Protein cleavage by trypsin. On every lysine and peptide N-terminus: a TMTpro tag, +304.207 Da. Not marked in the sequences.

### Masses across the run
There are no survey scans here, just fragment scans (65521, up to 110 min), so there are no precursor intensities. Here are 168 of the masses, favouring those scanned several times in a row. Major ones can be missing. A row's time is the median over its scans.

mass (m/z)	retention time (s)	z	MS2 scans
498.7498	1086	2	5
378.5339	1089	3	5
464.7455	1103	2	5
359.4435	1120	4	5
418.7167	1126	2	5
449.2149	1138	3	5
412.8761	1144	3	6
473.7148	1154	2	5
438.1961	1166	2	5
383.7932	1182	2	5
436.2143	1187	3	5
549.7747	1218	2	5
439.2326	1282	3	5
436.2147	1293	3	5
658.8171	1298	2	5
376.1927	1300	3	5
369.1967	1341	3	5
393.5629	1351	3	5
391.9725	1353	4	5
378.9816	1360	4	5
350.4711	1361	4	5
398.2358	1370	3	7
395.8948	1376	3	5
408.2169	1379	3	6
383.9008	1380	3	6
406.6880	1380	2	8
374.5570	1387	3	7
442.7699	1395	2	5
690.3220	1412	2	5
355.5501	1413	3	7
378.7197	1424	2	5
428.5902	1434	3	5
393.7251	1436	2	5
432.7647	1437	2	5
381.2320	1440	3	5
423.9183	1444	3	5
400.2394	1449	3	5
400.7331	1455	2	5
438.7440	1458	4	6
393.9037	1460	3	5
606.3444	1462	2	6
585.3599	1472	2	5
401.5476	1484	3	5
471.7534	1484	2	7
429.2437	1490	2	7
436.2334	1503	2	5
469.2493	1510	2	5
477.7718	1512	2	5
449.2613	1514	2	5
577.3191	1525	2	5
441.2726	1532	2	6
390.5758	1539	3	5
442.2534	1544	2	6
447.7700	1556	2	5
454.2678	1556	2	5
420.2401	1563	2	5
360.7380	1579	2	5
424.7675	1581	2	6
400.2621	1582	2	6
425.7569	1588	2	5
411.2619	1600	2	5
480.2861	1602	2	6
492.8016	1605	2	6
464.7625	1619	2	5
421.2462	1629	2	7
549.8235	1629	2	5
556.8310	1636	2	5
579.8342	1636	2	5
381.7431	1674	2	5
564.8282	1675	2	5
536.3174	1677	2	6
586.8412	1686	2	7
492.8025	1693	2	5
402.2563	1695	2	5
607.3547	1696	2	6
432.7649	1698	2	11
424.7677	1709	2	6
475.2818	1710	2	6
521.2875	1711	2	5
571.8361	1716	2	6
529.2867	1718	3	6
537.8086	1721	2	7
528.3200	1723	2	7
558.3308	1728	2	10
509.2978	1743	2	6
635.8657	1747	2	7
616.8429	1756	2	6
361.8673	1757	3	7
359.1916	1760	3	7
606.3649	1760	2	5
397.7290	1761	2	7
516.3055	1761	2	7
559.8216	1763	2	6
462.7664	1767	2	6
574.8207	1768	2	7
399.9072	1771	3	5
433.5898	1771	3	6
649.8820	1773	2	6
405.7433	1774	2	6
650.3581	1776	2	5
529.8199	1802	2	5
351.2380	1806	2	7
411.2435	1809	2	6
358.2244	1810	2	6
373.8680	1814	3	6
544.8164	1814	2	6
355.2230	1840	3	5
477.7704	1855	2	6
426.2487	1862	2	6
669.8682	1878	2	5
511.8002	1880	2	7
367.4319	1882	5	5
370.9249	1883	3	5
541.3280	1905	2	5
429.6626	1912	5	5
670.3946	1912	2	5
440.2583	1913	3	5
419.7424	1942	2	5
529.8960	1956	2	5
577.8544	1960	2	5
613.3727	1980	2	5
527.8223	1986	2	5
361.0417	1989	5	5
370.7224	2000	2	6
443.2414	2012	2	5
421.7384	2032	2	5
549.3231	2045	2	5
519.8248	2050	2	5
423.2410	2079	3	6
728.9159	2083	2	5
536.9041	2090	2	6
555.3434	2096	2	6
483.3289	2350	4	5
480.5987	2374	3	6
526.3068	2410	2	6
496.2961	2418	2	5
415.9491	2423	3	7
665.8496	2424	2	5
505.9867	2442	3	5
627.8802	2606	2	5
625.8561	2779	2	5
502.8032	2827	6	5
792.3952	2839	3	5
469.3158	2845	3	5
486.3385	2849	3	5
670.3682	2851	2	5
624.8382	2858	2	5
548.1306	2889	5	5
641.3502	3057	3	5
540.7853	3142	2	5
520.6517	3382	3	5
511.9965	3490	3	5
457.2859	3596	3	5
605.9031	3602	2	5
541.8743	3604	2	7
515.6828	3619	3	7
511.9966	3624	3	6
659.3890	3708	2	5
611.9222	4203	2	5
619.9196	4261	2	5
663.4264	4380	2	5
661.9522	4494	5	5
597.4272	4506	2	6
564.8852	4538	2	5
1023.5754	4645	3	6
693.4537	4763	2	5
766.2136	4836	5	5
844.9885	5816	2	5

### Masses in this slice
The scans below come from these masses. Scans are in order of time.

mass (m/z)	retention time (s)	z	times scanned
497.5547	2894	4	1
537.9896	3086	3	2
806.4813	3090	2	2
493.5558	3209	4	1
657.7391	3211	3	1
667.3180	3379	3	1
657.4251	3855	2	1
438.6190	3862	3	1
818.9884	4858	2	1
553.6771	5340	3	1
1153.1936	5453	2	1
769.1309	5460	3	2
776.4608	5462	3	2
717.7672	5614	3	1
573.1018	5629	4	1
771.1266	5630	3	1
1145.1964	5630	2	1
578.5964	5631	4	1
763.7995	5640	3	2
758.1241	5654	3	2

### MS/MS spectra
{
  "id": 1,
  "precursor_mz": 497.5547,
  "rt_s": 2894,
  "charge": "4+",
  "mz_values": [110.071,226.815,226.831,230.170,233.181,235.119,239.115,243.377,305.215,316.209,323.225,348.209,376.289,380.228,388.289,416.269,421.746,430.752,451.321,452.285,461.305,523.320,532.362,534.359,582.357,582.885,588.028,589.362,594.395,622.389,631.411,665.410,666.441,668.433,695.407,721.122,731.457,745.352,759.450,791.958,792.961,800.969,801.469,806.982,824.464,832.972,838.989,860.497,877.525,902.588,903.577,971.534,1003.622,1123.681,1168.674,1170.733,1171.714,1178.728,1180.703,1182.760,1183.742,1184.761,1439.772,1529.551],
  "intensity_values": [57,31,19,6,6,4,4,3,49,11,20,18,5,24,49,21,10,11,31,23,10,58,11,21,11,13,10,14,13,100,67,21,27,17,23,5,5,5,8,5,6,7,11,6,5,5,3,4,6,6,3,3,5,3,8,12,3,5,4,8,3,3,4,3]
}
Possible peptides:
1. FAVHTKPM[+15.9949]K, 99%
Peak assignments: immonium H at 110.071, intact tag at 305.215, y3-CH4SO++ at 316.209, y3++ at 348.209, b4++ at 380.228, b5-H2O++ at 421.746, b5++ at 430.752, y1 at 451.321, b1 at 452.285, b2 at 523.320, y2-CH4SO at 534.359, a3 at 594.395, b3 at 622.389, y3-CH4SO at 631.411, y3 at 695.407, a4 at 731.457, b4 at 759.450, b5 at 860.497

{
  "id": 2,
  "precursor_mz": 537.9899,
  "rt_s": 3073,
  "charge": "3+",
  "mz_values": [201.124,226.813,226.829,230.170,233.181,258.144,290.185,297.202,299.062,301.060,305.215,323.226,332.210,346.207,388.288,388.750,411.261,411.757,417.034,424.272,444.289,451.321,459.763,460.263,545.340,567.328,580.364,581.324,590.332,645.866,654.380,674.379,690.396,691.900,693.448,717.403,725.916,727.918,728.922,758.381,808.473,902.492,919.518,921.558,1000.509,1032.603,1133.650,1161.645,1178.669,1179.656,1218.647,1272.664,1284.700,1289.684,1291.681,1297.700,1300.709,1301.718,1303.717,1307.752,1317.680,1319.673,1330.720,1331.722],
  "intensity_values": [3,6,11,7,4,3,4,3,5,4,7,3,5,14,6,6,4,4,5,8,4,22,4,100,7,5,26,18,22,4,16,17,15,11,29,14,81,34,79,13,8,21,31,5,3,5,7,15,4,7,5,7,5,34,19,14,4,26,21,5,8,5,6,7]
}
Possible peptides:
1. RTELDIEK, 99%
Peak assignments: intact tag at 305.215, b3++ at 346.207, y1 at 451.321, b5++ at 460.263, b2-NH3 at 545.340, y7-H2O++ at 567.328, y2 at 580.364, b7++ at 581.324, b3-NH3 at 674.379, y3 at 693.448, y4 at 808.473, b5-NH3 at 902.492, b5 at 919.518, y5 at 921.558, b6 at 1032.603, a7 at 1133.650, b7 at 1161.645

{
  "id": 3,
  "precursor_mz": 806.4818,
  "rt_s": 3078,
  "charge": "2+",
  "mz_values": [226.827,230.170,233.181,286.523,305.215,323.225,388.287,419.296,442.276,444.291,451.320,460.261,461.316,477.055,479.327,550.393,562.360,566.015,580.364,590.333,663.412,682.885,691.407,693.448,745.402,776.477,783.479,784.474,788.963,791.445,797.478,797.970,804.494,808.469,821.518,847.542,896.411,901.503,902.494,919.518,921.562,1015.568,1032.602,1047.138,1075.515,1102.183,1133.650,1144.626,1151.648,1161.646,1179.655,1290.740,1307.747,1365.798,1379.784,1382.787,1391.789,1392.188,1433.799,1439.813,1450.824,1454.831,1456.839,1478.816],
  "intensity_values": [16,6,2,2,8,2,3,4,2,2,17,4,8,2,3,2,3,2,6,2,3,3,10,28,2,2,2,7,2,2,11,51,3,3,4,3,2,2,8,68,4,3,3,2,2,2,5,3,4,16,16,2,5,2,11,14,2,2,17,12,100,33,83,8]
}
The same neutral mass as scan 2, at another charge and at about the same time. Recurring here: scan 2's b5++, b6, b7, y1, y2, y3, y4 and y5.
Possible peptides:
1. RTELDIEK, 99%
Peak assignments: intact tag at 305.215, y1 at 451.320, b5++ at 460.261, b1 at 461.316, b2 at 562.360, y2 at 580.364, a3 at 663.412, b3 at 691.407, y3 at 693.448, y4-NH3 at 791.445, precursor-H2O++ at 797.478, precursor-NH3++ at 797.970, b4 at 804.494, y4 at 808.469, b5-H2O at 901.503, b5-NH3 at 902.494, b5 at 919.518, y5 at 921.562, b6-NH3 at 1015.568, b6 at 1032.602, a7 at 1133.650, b7-NH3 at 1144.626, y7 at 1151.648, b7 at 1161.646

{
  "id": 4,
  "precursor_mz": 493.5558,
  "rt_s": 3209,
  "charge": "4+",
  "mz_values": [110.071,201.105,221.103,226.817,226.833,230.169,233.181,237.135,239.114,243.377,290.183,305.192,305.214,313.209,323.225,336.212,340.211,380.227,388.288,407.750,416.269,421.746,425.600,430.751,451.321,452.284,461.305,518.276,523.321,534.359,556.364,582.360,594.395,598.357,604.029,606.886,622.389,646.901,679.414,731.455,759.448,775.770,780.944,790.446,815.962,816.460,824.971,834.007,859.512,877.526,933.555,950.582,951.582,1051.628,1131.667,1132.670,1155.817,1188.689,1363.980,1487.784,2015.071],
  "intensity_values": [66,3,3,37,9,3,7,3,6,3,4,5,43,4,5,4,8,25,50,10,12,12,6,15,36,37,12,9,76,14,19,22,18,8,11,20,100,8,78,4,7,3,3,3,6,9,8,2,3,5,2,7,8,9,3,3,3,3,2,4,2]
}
Compared with scan 1, this peptide measures about 16.00 Da lighter. Recurring here: that scan's b1, b2, b3, b4, b4++, b5++ and y1. Moved by the same mass, divided by the ion's charge: that scan's y3 to 679.414, y3++ to 340.211.
Possible peptides:
1. FAVHTKPMK, 99%
Peak assignments: immonium H at 110.071, internal HT-H2O at 221.103, internal VH at 237.135, internal HT at 239.114, intact tag at 305.214, y3++ at 340.211, b4++ at 380.227, b5-H2O++ at 421.746, b5++ at 430.751, y1 at 451.321, b1 at 452.284, b2 at 523.321, internal TK at 534.359, y4++ at 556.364, y2 at 582.360, a3 at 594.395, y5++ at 606.886, b3 at 622.389, b6++ at 646.901, y3 at 679.414, a4 at 731.455, b4 at 759.448

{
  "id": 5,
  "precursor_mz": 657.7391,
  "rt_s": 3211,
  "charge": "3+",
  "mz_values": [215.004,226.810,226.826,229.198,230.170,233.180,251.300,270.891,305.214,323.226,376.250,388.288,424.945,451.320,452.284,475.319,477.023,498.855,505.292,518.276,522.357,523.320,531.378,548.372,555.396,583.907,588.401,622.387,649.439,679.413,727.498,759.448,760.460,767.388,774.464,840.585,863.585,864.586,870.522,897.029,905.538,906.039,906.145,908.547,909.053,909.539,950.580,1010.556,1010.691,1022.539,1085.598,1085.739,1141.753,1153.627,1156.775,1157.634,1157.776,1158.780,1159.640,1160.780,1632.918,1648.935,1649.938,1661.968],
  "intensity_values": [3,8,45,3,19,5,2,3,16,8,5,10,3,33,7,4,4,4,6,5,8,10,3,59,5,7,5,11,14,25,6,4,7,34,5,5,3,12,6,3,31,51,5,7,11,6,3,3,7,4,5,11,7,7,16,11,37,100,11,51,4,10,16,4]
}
The same neutral mass as scan 4, in a different charge state and at about the same time. Recurring here: scan 4's b1, b2, b3, b4, y1 and y3.
Possible peptides:
1. FAVHTKPMK, 85%
Peak assignments: intact tag at 305.214, y1 at 451.320, b1 at 452.284, b2 at 523.320, b3 at 622.387, y3 at 679.413, b4 at 759.448, y8++ at 760.460

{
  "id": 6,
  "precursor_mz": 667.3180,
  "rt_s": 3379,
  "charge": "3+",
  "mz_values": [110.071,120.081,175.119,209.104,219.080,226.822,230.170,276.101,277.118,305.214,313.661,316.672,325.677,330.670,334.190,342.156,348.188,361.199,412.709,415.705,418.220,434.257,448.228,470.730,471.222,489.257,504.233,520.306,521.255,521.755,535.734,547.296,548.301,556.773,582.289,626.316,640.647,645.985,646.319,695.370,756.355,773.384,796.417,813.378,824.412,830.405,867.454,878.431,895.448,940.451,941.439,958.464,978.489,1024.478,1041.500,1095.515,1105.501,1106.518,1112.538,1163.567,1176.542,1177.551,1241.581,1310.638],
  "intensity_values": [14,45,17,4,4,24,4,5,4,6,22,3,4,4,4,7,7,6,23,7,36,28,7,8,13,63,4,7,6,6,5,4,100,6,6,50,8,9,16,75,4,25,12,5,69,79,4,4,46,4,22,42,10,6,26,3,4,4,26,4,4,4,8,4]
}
Possible peptides:
1. ENFEAM[+15.9949]QGFHAGWR, 99%
Peak assignments: immonium H at 110.071, immonium F at 120.081, y1 at 175.119, internal HA at 209.104, internal AM[+15.9949] at 219.080, internal M[+15.9949]Q at 276.101, internal FE at 277.118, intact tag at 305.214, y5++ at 313.661, internal GFH at 342.156, y2 at 361.199, y7++ at 415.705, y3 at 418.220, b1 at 434.257, y8-NH3++ at 471.222, y4 at 489.257, a2 at 520.306, b2 at 548.301, y5 at 626.316, precursor-CH4SO+++ at 645.985, precursor-CH4SO+++ 13C at 646.319, b3 at 695.370, b10++ at 756.355, y6 at 773.384, a4 at 796.417, y7-NH3 at 813.378, b4 at 824.412, y7 at 830.405, a5 at 867.454, b5 at 895.448, y8-NH3 at 941.439, y8 at 958.464, b6-CH4SO at 978.489, b6-H2O at 1024.478, y9-CH4SO at 1041.500, y9 at 1105.501, y10-CH4SO at 1112.538, b8-CH4SO at 1163.567, y10 at 1176.542, y10 13C at 1177.551, y11-CH4SO at 1241.581, b9-CH4SO at 1310.638

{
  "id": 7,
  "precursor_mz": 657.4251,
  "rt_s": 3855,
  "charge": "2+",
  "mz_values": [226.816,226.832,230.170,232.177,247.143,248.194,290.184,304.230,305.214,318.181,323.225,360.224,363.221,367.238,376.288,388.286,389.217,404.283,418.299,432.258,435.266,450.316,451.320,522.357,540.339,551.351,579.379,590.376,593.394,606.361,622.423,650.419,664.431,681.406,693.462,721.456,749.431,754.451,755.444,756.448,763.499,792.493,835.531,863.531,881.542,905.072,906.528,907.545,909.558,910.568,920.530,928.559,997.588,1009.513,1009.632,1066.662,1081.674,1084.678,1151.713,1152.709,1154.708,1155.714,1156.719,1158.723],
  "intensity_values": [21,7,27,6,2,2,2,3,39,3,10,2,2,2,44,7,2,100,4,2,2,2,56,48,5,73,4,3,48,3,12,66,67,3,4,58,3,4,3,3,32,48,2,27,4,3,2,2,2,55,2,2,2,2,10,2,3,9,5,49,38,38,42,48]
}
Possible peptides:
1. VFVAAAK, 99%
Peak assignments: internal FV at 247.143, intact tag at 305.214, internal FVA at 318.181, a1 at 376.288, internal FVAA at 389.217, b1 at 404.283, y1 at 451.320, y2 at 522.357, b2 at 551.351, y3 at 593.394, a3 at 622.423, b3 at 650.419, y4 at 664.431, a4 at 693.462, b4 at 721.456, y5 at 763.499, b5 at 792.493, a6 at 835.531, b6 at 863.531, y6 at 910.568

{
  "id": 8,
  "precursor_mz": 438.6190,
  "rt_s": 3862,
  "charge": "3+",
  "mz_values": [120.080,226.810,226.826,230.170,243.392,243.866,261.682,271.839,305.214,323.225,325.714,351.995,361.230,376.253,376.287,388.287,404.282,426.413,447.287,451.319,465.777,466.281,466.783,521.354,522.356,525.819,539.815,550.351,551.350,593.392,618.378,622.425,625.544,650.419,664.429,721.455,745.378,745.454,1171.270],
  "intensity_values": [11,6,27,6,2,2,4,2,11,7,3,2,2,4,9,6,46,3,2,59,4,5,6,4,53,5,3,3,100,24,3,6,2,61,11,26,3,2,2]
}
The same neutral mass as scan 7, in a different charge state and at about the same time. Recurring here: scan 7's b1, b2, b3, b4, y1, y2, y3 and y4.
Possible peptides:
1. VFVAAAK, 99%
Peak assignments: immonium F at 120.080, y2++ at 261.682, intact tag at 305.214, a1 at 376.287, b1 at 404.282, y1 at 451.319, y2 at 522.356, b2 at 551.350, y3 at 593.392, a3 at 622.425, b3 at 650.419, y4 at 664.429, b4 at 721.455

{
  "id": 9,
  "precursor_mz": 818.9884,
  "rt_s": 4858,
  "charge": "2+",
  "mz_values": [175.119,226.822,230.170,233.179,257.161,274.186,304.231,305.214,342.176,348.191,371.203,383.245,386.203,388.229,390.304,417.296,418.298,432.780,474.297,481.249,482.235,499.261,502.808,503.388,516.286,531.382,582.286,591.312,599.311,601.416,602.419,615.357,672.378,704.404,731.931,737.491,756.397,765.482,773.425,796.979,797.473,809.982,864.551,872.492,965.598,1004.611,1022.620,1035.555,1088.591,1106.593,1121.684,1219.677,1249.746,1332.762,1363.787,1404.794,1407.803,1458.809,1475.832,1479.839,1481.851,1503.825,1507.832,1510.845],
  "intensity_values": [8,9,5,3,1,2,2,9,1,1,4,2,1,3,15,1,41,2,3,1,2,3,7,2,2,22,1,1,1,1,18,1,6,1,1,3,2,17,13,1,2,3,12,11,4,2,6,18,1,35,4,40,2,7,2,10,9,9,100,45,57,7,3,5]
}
Possible peptides:
1. LIAYVTGVQNVR, 99%
Peak assignments: y1 at 175.119, y2-NH3 at 257.161, y2 at 274.186, intact tag at 305.214, internal VQN at 342.176, internal IAY at 348.191, y3-NH3 at 371.203, internal TGVQ at 386.203, y3 at 388.229, a1 at 390.304, b1 at 418.298, y4-NH3 at 499.261, a2 at 503.388, y4 at 516.286, b2 at 531.382, b3 at 602.419, y5 at 615.357, y6 at 672.378, a4 at 737.491, y7-NH3 at 756.397, b4 at 765.482, y7 at 773.425, precursor-H2O++ at 809.982, b5 at 864.551, y8 at 872.492, b6 at 965.598, b7-H2O at 1004.611, b7 at 1022.620, y9 at 1035.555, y10-H2O at 1088.591, y10 at 1106.593, b8 at 1121.684, y11 at 1219.677, b9 at 1249.746, b10 at 1363.787

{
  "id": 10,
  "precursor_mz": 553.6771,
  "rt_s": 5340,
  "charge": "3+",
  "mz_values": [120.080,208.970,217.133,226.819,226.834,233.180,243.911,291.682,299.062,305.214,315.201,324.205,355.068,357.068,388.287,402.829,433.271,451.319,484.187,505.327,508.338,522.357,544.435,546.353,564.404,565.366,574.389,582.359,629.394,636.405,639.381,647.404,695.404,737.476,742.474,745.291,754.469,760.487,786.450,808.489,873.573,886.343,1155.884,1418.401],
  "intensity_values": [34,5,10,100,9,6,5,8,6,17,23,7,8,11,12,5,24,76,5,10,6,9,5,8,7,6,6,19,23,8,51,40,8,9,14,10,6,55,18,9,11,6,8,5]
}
Possible peptides:
1. QLTLLFGMK, 99%
Peak assignments: immonium F at 120.080, y2++ at 291.682, intact tag at 305.214, b1 at 433.271, y1 at 451.319, b2 at 546.353, y2 at 582.359, b3-H2O at 629.394, y3 at 639.381, b3 at 647.404, b4-H2O at 742.474, b4 at 760.487, y4 at 786.450, b5 at 873.573

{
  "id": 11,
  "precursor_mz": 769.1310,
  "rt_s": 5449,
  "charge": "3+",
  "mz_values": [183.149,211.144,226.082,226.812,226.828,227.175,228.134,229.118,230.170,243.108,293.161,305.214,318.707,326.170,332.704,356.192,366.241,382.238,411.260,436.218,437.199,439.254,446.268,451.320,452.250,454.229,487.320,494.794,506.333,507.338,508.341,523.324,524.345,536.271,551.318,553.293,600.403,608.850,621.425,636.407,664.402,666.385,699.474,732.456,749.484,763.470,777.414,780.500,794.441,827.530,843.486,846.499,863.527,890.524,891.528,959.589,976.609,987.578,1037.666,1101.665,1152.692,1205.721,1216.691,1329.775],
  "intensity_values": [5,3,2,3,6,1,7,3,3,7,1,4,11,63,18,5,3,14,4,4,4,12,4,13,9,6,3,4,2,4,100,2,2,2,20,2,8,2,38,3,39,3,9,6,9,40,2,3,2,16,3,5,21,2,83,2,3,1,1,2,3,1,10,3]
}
Possible peptides:
1. M[+15.9949]VIVQPLDLLNQIGK, 99%
Peak assignments: internal PL-CO at 183.149, internal PL at 211.144, internal LL at 227.175, internal VQ at 228.134, internal LD at 229.118, internal NQ at 243.108, intact tag at 305.214, internal PLD at 326.170, internal LNQ at 356.192, internal PLDL at 439.254, y1 at 451.320, b1 at 452.250, internal QPLD at 454.229, b2-CH4SO at 487.320, y2 at 508.341, a2 at 523.324, b2 at 551.318, b3-CH4SO at 600.403, y3 at 621.425, a3 at 636.407, b3 at 664.402, internal PLDLLN at 666.385, b4-CH4SO at 699.474, y4-NH3 at 732.456, y4 at 749.484, b4 at 763.470, b5-CH4SO at 827.530, y5-NH3 at 846.499, y5 at 863.527, b5 at 891.528, y6-NH3 at 959.589, y6 at 976.609, b7-CH4SO at 1037.666, b7 at 1101.665, b8-CH4SO at 1152.692, b8 at 1216.691, b9 at 1329.775

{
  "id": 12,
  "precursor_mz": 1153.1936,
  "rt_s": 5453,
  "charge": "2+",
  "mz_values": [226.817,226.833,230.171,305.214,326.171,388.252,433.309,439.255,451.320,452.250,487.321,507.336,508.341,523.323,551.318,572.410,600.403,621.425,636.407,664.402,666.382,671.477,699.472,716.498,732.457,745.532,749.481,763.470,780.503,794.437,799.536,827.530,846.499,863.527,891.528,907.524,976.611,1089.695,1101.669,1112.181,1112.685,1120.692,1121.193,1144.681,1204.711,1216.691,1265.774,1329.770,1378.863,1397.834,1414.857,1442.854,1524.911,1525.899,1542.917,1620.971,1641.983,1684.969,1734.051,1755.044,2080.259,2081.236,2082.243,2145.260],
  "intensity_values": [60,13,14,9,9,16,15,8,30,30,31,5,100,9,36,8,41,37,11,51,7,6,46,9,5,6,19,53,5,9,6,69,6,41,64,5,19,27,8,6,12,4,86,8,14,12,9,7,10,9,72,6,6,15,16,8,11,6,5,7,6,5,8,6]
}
Same neutral mass as scan 11, in a different charge state and at about the same time. Shared peaks include that scan's b8, b9, y1, y2, y3, y4, y5 and y6.
Possible peptides:
1. M[+15.9949]VIVQPLDLLNQIGK, 99%
Peak assignments: intact tag at 305.214, internal PLD at 326.171, y1-H2O at 433.309, internal PLDL at 439.255, y1 at 451.320, b1 at 452.250, b2-CH4SO at 487.321, y2 at 508.341, a2 at 523.323, b2 at 551.318, b3-CH4SO at 600.403, y3 at 621.425, a3 at 636.407, b3 at 664.402, internal PLDLLN at 666.382, b4-CH4SO at 699.472, y4-NH3 at 732.457, y4 at 749.481, b4 at 763.470, b5-CH4SO at 827.530, y5-NH3 at 846.499, y5 at 863.527, b5 at 891.528, y6 at 976.611, y7 at 1089.695, b7 at 1101.669, precursor-CH4SO++ at 1121.193, precursor-NH3++ at 1144.681, y8 at 1204.711, b8 at 1216.691, b9-CH4SO at 1265.774, b9 at 1329.770, b10-CH4SO at 1378.863, y10-NH3 at 1397.834, y10 at 1414.857, b10 at 1442.854, y11-H2O at 1524.911, y11-NH3 at 1525.899, y11 at 1542.917, b12-CH4SO at 1620.971, y12 at 1641.983, b12 at 1684.969, b13-CH4SO at 1734.051

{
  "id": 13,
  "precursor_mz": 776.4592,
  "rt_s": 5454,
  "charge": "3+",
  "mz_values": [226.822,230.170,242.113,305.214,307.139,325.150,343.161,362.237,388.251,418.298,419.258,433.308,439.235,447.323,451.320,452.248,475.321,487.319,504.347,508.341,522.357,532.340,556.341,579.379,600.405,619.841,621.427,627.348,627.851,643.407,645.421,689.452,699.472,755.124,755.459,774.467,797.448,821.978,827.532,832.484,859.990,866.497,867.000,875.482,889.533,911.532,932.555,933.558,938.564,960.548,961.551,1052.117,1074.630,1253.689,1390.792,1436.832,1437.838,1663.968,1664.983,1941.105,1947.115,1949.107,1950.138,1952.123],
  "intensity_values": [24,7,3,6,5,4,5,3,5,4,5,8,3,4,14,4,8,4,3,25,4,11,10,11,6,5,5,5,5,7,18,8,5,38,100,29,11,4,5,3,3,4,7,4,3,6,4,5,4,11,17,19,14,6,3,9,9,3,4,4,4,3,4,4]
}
Possible peptides:
1. M[+15.9949]VIVQPLDLLNQIGK + a sodium ion in place of a proton (+21.982 Da) (site open), 40%
Peak assignments: intact tag at 305.214, y1-H2O at 433.308, y1 at 451.320, b1 at 452.248, b2-CH4SO at 487.319, y2 at 508.341, b3-CH4SO at 600.405, y3 at 621.427, b4-CH4SO at 699.472, precursor-CH4SO+++ at 755.124, precursor-CH4SO+++ 13C at 755.459, b5-CH4SO at 827.532, y12++ at 832.484, y14++ at 938.564, y10 at 1436.832, y10 13C at 1437.838, y12 at 1663.968, y12 13C at 1664.983

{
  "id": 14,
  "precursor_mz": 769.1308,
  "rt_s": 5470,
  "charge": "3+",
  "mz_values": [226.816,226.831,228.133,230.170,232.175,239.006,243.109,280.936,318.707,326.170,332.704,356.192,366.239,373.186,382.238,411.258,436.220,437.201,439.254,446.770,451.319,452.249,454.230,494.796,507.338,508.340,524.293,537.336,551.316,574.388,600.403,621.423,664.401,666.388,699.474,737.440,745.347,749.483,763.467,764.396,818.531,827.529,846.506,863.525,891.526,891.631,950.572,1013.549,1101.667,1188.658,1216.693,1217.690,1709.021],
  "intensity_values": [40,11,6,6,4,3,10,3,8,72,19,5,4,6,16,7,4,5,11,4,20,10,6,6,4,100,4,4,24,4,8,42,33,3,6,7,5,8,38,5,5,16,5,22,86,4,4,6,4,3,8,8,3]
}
The same precursor as scan 11 and at about the same time. Shared peaks include that scan's b5, b7, b8, y1, y2, y3, y4 and y5.
Possible peptides:
1. M[+15.9949]VIVQPLDLLNQIGK, 99%
Peak assignments: internal VQ at 228.133, internal NQ at 243.109, internal PLD at 326.170, internal LNQ at 356.192, internal PLDL at 439.254, y1 at 451.319, b1 at 452.249, internal QPLD at 454.230, y2 at 508.340, b2 at 551.316, b3-CH4SO at 600.403, y3 at 621.423, b3 at 664.401, b4-CH4SO at 699.474, y4 at 749.483, b4 at 763.467, b5-CH4SO at 827.529, y5-NH3 at 846.506, y5 at 863.525, b5 at 891.526, b7 at 1101.667, b8 at 1216.693, b8 13C at 1217.690

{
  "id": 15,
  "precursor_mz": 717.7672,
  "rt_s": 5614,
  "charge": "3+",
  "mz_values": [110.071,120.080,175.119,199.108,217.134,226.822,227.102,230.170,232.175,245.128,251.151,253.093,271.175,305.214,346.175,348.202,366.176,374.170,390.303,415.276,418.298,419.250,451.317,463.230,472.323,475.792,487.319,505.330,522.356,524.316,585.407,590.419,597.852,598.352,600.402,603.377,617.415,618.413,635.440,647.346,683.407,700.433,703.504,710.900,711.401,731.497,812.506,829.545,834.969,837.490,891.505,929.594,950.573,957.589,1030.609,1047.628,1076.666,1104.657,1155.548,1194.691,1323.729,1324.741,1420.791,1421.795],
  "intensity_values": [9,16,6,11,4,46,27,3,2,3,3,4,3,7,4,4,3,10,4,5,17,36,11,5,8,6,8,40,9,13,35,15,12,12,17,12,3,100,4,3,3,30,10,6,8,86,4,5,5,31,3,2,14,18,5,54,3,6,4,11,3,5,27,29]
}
Possible peptides:
1. LSLIPEFPLHDLALLR, 99%
Peak assignments: immonium H at 110.071, immonium F at 120.080, y1 at 175.119, internal PE-CO at 199.108, internal FP-CO at 217.134, internal PE at 227.102, internal FP at 245.128, internal LH at 251.151, internal HD at 253.093, y2-NH3 at 271.175, intact tag at 305.214, internal PLH at 348.202, internal LHD at 366.176, internal PEF at 374.170, a1 at 390.303, b1 at 418.298, y7++ at 419.250, internal PLHD at 463.230, y4 at 472.323, y8++ at 475.792, b2-H2O at 487.319, b2 at 505.330, y9++ at 524.316, y5 at 585.407, a3 at 590.419, y10++ at 597.852, y10++ 13C at 598.352, b3-H2O at 600.402, b3 at 618.413, internal PLHDLA at 647.346, y6-NH3 at 683.407, y6 at 700.433, a4 at 703.504, y12++ at 710.900, y12++ 13C at 711.401, b4 at 731.497, y7 at 837.490, a6 at 929.594, y8 at 950.573, b6 at 957.589, y9-NH3 at 1030.609, y9 at 1047.628, a7 at 1076.666, b7 at 1104.657, y10 at 1194.691, y11 at 1323.729, y12 at 1420.791, y12 13C at 1421.795

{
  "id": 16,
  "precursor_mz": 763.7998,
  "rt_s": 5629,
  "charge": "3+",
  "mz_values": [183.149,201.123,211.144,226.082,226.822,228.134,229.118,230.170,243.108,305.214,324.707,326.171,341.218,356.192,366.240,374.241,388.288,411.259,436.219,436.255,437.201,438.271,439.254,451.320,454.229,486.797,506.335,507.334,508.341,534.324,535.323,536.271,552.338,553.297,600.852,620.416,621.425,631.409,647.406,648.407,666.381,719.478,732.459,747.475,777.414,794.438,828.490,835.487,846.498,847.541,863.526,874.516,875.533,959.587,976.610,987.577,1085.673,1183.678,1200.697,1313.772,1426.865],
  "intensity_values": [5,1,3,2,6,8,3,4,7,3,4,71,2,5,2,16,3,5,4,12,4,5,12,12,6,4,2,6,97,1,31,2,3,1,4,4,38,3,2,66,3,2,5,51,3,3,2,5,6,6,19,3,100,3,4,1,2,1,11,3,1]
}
Compared with scan 14, this peptide measures about 15.99 Da lighter. The peaks in common include that scan's y1, y2, y3 and y5. Moved by the same mass: scan 14's b1 to 436.255, b2 to 535.323, b3 to 648.407, b4 to 747.475, b5 to 875.533.
Possible peptides:
1. MVIVQPLDLLNQIGK, 99%
Peak assignments: internal PL-CO at 183.149, internal LD-CO at 201.123, internal PL at 211.144, internal VQ at 228.134, internal LD at 229.118, internal NQ at 243.108, intact tag at 305.214, internal PLD at 326.171, internal IVQ at 341.218, internal LNQ at 356.192, b1 at 436.255, internal IVQP at 438.271, internal PLDL at 439.254, y1 at 451.320, internal QPLD at 454.229, y2 at 508.341, b2 at 535.323, internal PLDLL at 552.338, a3 at 620.416, y3 at 621.425, b3 at 648.407, internal PLDLLN at 666.381, a4 at 719.478, y4-NH3 at 732.459, b4 at 747.475, y5-NH3 at 846.498, a5 at 847.541, y5 at 863.526, b5 at 875.533, y6-NH3 at 959.587, y6 at 976.610, b7 at 1085.673, b8-NH3 at 1183.678, b8 at 1200.697, b9 at 1313.772, b10 at 1426.865

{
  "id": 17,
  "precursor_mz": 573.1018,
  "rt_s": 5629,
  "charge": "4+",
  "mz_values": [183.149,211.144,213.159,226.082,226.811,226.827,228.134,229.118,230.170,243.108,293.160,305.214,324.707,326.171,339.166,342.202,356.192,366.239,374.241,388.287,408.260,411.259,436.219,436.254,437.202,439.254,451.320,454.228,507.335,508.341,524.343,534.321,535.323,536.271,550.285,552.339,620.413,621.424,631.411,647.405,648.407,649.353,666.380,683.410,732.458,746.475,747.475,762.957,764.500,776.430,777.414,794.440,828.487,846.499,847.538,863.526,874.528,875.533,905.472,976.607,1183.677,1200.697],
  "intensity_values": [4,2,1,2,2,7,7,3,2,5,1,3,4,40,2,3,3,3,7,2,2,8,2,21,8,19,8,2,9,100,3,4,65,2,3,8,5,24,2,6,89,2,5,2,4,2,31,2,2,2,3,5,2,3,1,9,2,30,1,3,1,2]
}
The same neutral mass as scan 16, in a different charge state and at about the same time. Recurring here: scan 16's b4, b5, b8, y1, y2, y3, y5 and y6.
Possible peptides:
1. MVIVQPLDLLNQIGK, 99%
Peak assignments: internal PL-CO at 183.149, internal PL at 211.144, internal VI at 213.159, internal VQ at 228.134, internal LD at 229.118, internal NQ at 243.108, intact tag at 305.214, internal PLD at 326.171, internal LDL at 342.202, internal LNQ at 356.192, a1 at 408.260, b1 at 436.254, internal PLDL at 439.254, y1 at 451.320, internal QPLD at 454.228, y2 at 508.341, b2 at 535.323, internal PLDLL at 552.339, a3 at 620.413, y3 at 621.424, b3 at 648.407, internal PLDLLN at 666.380, y4-NH3 at 732.458, b4 at 747.475, y11-H2O++ at 762.957, y5-NH3 at 846.499, a5 at 847.538, y5 at 863.526, b5 at 875.533, y6 at 976.607, b8-NH3 at 1183.677, b8 at 1200.697

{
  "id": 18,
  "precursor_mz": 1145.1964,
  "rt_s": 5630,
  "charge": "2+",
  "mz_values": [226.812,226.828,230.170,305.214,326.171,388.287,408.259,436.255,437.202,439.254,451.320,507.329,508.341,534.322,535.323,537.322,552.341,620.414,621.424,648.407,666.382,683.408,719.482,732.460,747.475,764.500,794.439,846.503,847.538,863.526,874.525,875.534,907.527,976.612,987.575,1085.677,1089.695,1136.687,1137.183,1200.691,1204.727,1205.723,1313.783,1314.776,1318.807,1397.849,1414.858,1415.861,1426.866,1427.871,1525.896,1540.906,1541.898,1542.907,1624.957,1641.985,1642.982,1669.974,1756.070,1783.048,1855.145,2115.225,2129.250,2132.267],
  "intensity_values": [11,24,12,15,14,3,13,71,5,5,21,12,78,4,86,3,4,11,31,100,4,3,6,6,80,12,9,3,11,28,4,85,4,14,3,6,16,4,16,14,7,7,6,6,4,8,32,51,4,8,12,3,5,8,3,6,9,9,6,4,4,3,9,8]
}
Same neutral mass as scan 17, at another charge and at about the same time. Recurring here: scan 17's b4, b5, b8, y1, y2, y3, y5 and y6.
Possible peptides:
1. MVIVQPLDLLNQIGK, 99%
Peak assignments: intact tag at 305.214, internal PLD at 326.171, a1 at 408.259, b1 at 436.255, internal PLDL at 439.254, y1 at 451.320, a2 at 507.329, y2 at 508.341, b2 at 535.323, internal PLDLL at 552.341, a3 at 620.414, y3 at 621.424, b3 at 648.407, internal PLDLLN at 666.382, a4 at 719.482, y4-NH3 at 732.460, b4 at 747.475, y5-NH3 at 846.503, a5 at 847.538, y5 at 863.526, b5 at 875.534, y6 at 976.612, b7 at 1085.677, y7 at 1089.695, precursor-NH3++ at 1136.687, b8 at 1200.691, y8 at 1204.727, y8 13C at 1205.723, b9 at 1313.783, b9 13C at 1314.776, y10 at 1414.858, y10 13C at 1415.861, b10 at 1426.866, y11-NH3 at 1525.896, b11 at 1540.906, b11 13C at 1541.898, y11 at 1542.907, y12-NH3 at 1624.957, y12 at 1641.985, y12 13C at 1642.982

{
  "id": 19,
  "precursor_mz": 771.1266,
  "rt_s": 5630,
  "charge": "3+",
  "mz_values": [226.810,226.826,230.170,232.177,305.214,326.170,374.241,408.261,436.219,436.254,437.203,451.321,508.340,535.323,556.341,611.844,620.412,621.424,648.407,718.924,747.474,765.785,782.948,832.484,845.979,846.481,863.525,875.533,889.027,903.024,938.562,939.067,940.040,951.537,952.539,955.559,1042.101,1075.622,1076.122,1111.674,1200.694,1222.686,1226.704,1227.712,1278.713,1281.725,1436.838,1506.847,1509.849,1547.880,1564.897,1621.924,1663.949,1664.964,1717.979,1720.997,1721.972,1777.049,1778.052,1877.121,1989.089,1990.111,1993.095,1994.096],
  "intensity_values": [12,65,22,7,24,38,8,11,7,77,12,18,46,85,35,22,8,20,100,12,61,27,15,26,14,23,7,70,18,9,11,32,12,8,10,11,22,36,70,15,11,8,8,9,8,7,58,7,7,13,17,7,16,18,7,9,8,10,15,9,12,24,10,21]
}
Possible peptides: none found

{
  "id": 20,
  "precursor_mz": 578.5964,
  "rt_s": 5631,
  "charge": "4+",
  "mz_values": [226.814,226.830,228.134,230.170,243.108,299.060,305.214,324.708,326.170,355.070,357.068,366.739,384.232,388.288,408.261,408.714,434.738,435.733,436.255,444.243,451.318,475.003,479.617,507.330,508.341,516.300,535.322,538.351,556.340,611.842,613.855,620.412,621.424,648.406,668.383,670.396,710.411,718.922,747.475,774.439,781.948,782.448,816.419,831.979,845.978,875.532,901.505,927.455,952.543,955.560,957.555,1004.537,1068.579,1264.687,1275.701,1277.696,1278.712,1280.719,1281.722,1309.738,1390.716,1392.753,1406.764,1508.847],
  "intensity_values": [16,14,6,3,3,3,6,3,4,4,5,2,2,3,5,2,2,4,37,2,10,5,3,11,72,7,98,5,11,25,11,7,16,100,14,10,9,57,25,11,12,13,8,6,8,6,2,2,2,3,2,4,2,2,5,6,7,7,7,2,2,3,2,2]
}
Compared with scan 18, this peptide measures about 21.98 Da heavier. Recurring here: scan 18's b1, b2, b3, b4, b5, y1, y2 and y3.
Possible peptides:
1. MVIVQPLDLLNQIGK with a sodium ion in place of a proton (+21.982 Da); the site is not settled, 90%
Peak assignments: internal VQ at 228.134, internal NQ at 243.108, intact tag at 305.214, a1 at 408.261, b1 at 436.255, y1 at 451.318, a2 at 507.330, y2 at 508.341, b2 at 535.322, y8++ at 613.855, a3 at 620.412, y3 at 621.424, b3 at 648.406, y9++ at 670.396, y10-NH3++ at 710.411, y10++ at 718.922, b4 at 747.475, y11-NH3++ at 774.439, b5 at 875.532, b6-NH3 at 955.560

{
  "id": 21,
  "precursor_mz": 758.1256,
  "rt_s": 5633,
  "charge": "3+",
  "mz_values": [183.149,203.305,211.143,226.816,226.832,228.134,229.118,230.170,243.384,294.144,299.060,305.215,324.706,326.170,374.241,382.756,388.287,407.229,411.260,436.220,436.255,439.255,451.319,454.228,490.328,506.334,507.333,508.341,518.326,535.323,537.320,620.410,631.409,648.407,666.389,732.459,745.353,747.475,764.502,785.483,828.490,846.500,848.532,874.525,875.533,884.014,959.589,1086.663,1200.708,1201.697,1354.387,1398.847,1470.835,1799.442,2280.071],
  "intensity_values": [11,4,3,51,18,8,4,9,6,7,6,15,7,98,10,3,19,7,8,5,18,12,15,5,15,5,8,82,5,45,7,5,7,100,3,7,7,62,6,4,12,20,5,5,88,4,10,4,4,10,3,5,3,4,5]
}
Possible peptides:
1. MVIVQPLDLLN[-17.0265]QIGK, 45%
2. MVIVQPLDLLNQ[-17.0265]IGK, 30%
The site of the modification is ambiguous.
Peak assignments, assuming the first: internal PL-CO at 183.149, internal PL at 211.143, internal VQ at 228.134, internal LD at 229.118, intact tag at 305.215, internal PLD at 326.170, b1 at 436.255, internal PLDL at 439.255, y1 at 451.319, internal QPLD at 454.228, y2-H2O at 490.328, a2 at 507.333, y2 at 508.341, b2 at 535.323, a3 at 620.410, b3 at 648.407, y4-NH3 at 732.459, b4 at 747.475, y5 at 846.500, b5 at 875.533, y6 at 959.589, b8 at 1200.708

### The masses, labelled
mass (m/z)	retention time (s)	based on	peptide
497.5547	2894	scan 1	FAVHTKPM[+15.9949]K
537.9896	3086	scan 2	RTELDIEK
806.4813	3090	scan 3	RTELDIEK
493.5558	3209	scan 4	FAVHTKPMK
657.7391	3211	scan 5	FAVHTKPMK
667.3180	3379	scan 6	ENFEAM[+15.9949]QGFHAGWR
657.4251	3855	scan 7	VFVAAAK
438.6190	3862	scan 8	VFVAAAK
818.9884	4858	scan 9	LIAYVTGVQNVR
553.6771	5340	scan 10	QLTLLFGMK
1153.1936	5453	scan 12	M[+15.9949]VIVQPLDLLNQIGK
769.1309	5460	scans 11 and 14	M[+15.9949]VIVQPLDLLNQIGK
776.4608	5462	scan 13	M[+15.9949]VIVQPLDLLNQIGK with a sodium ion in place of a proton (+21.982 Da); the site is not settled (only a guess)
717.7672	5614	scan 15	LSLIPEFPLHDLALLR
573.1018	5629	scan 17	MVIVQPLDLLNQIGK
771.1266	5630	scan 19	unknown
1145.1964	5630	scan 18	MVIVQPLDLLNQIGK
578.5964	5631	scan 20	MVIVQPLDLLNQIGK plus a sodium ion in place of a proton (+21.982 Da), site not determined
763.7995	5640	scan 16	MVIVQPLDLLNQIGK
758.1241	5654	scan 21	MVIVQPLDLLN[-17.0265]QIGK (only a guess)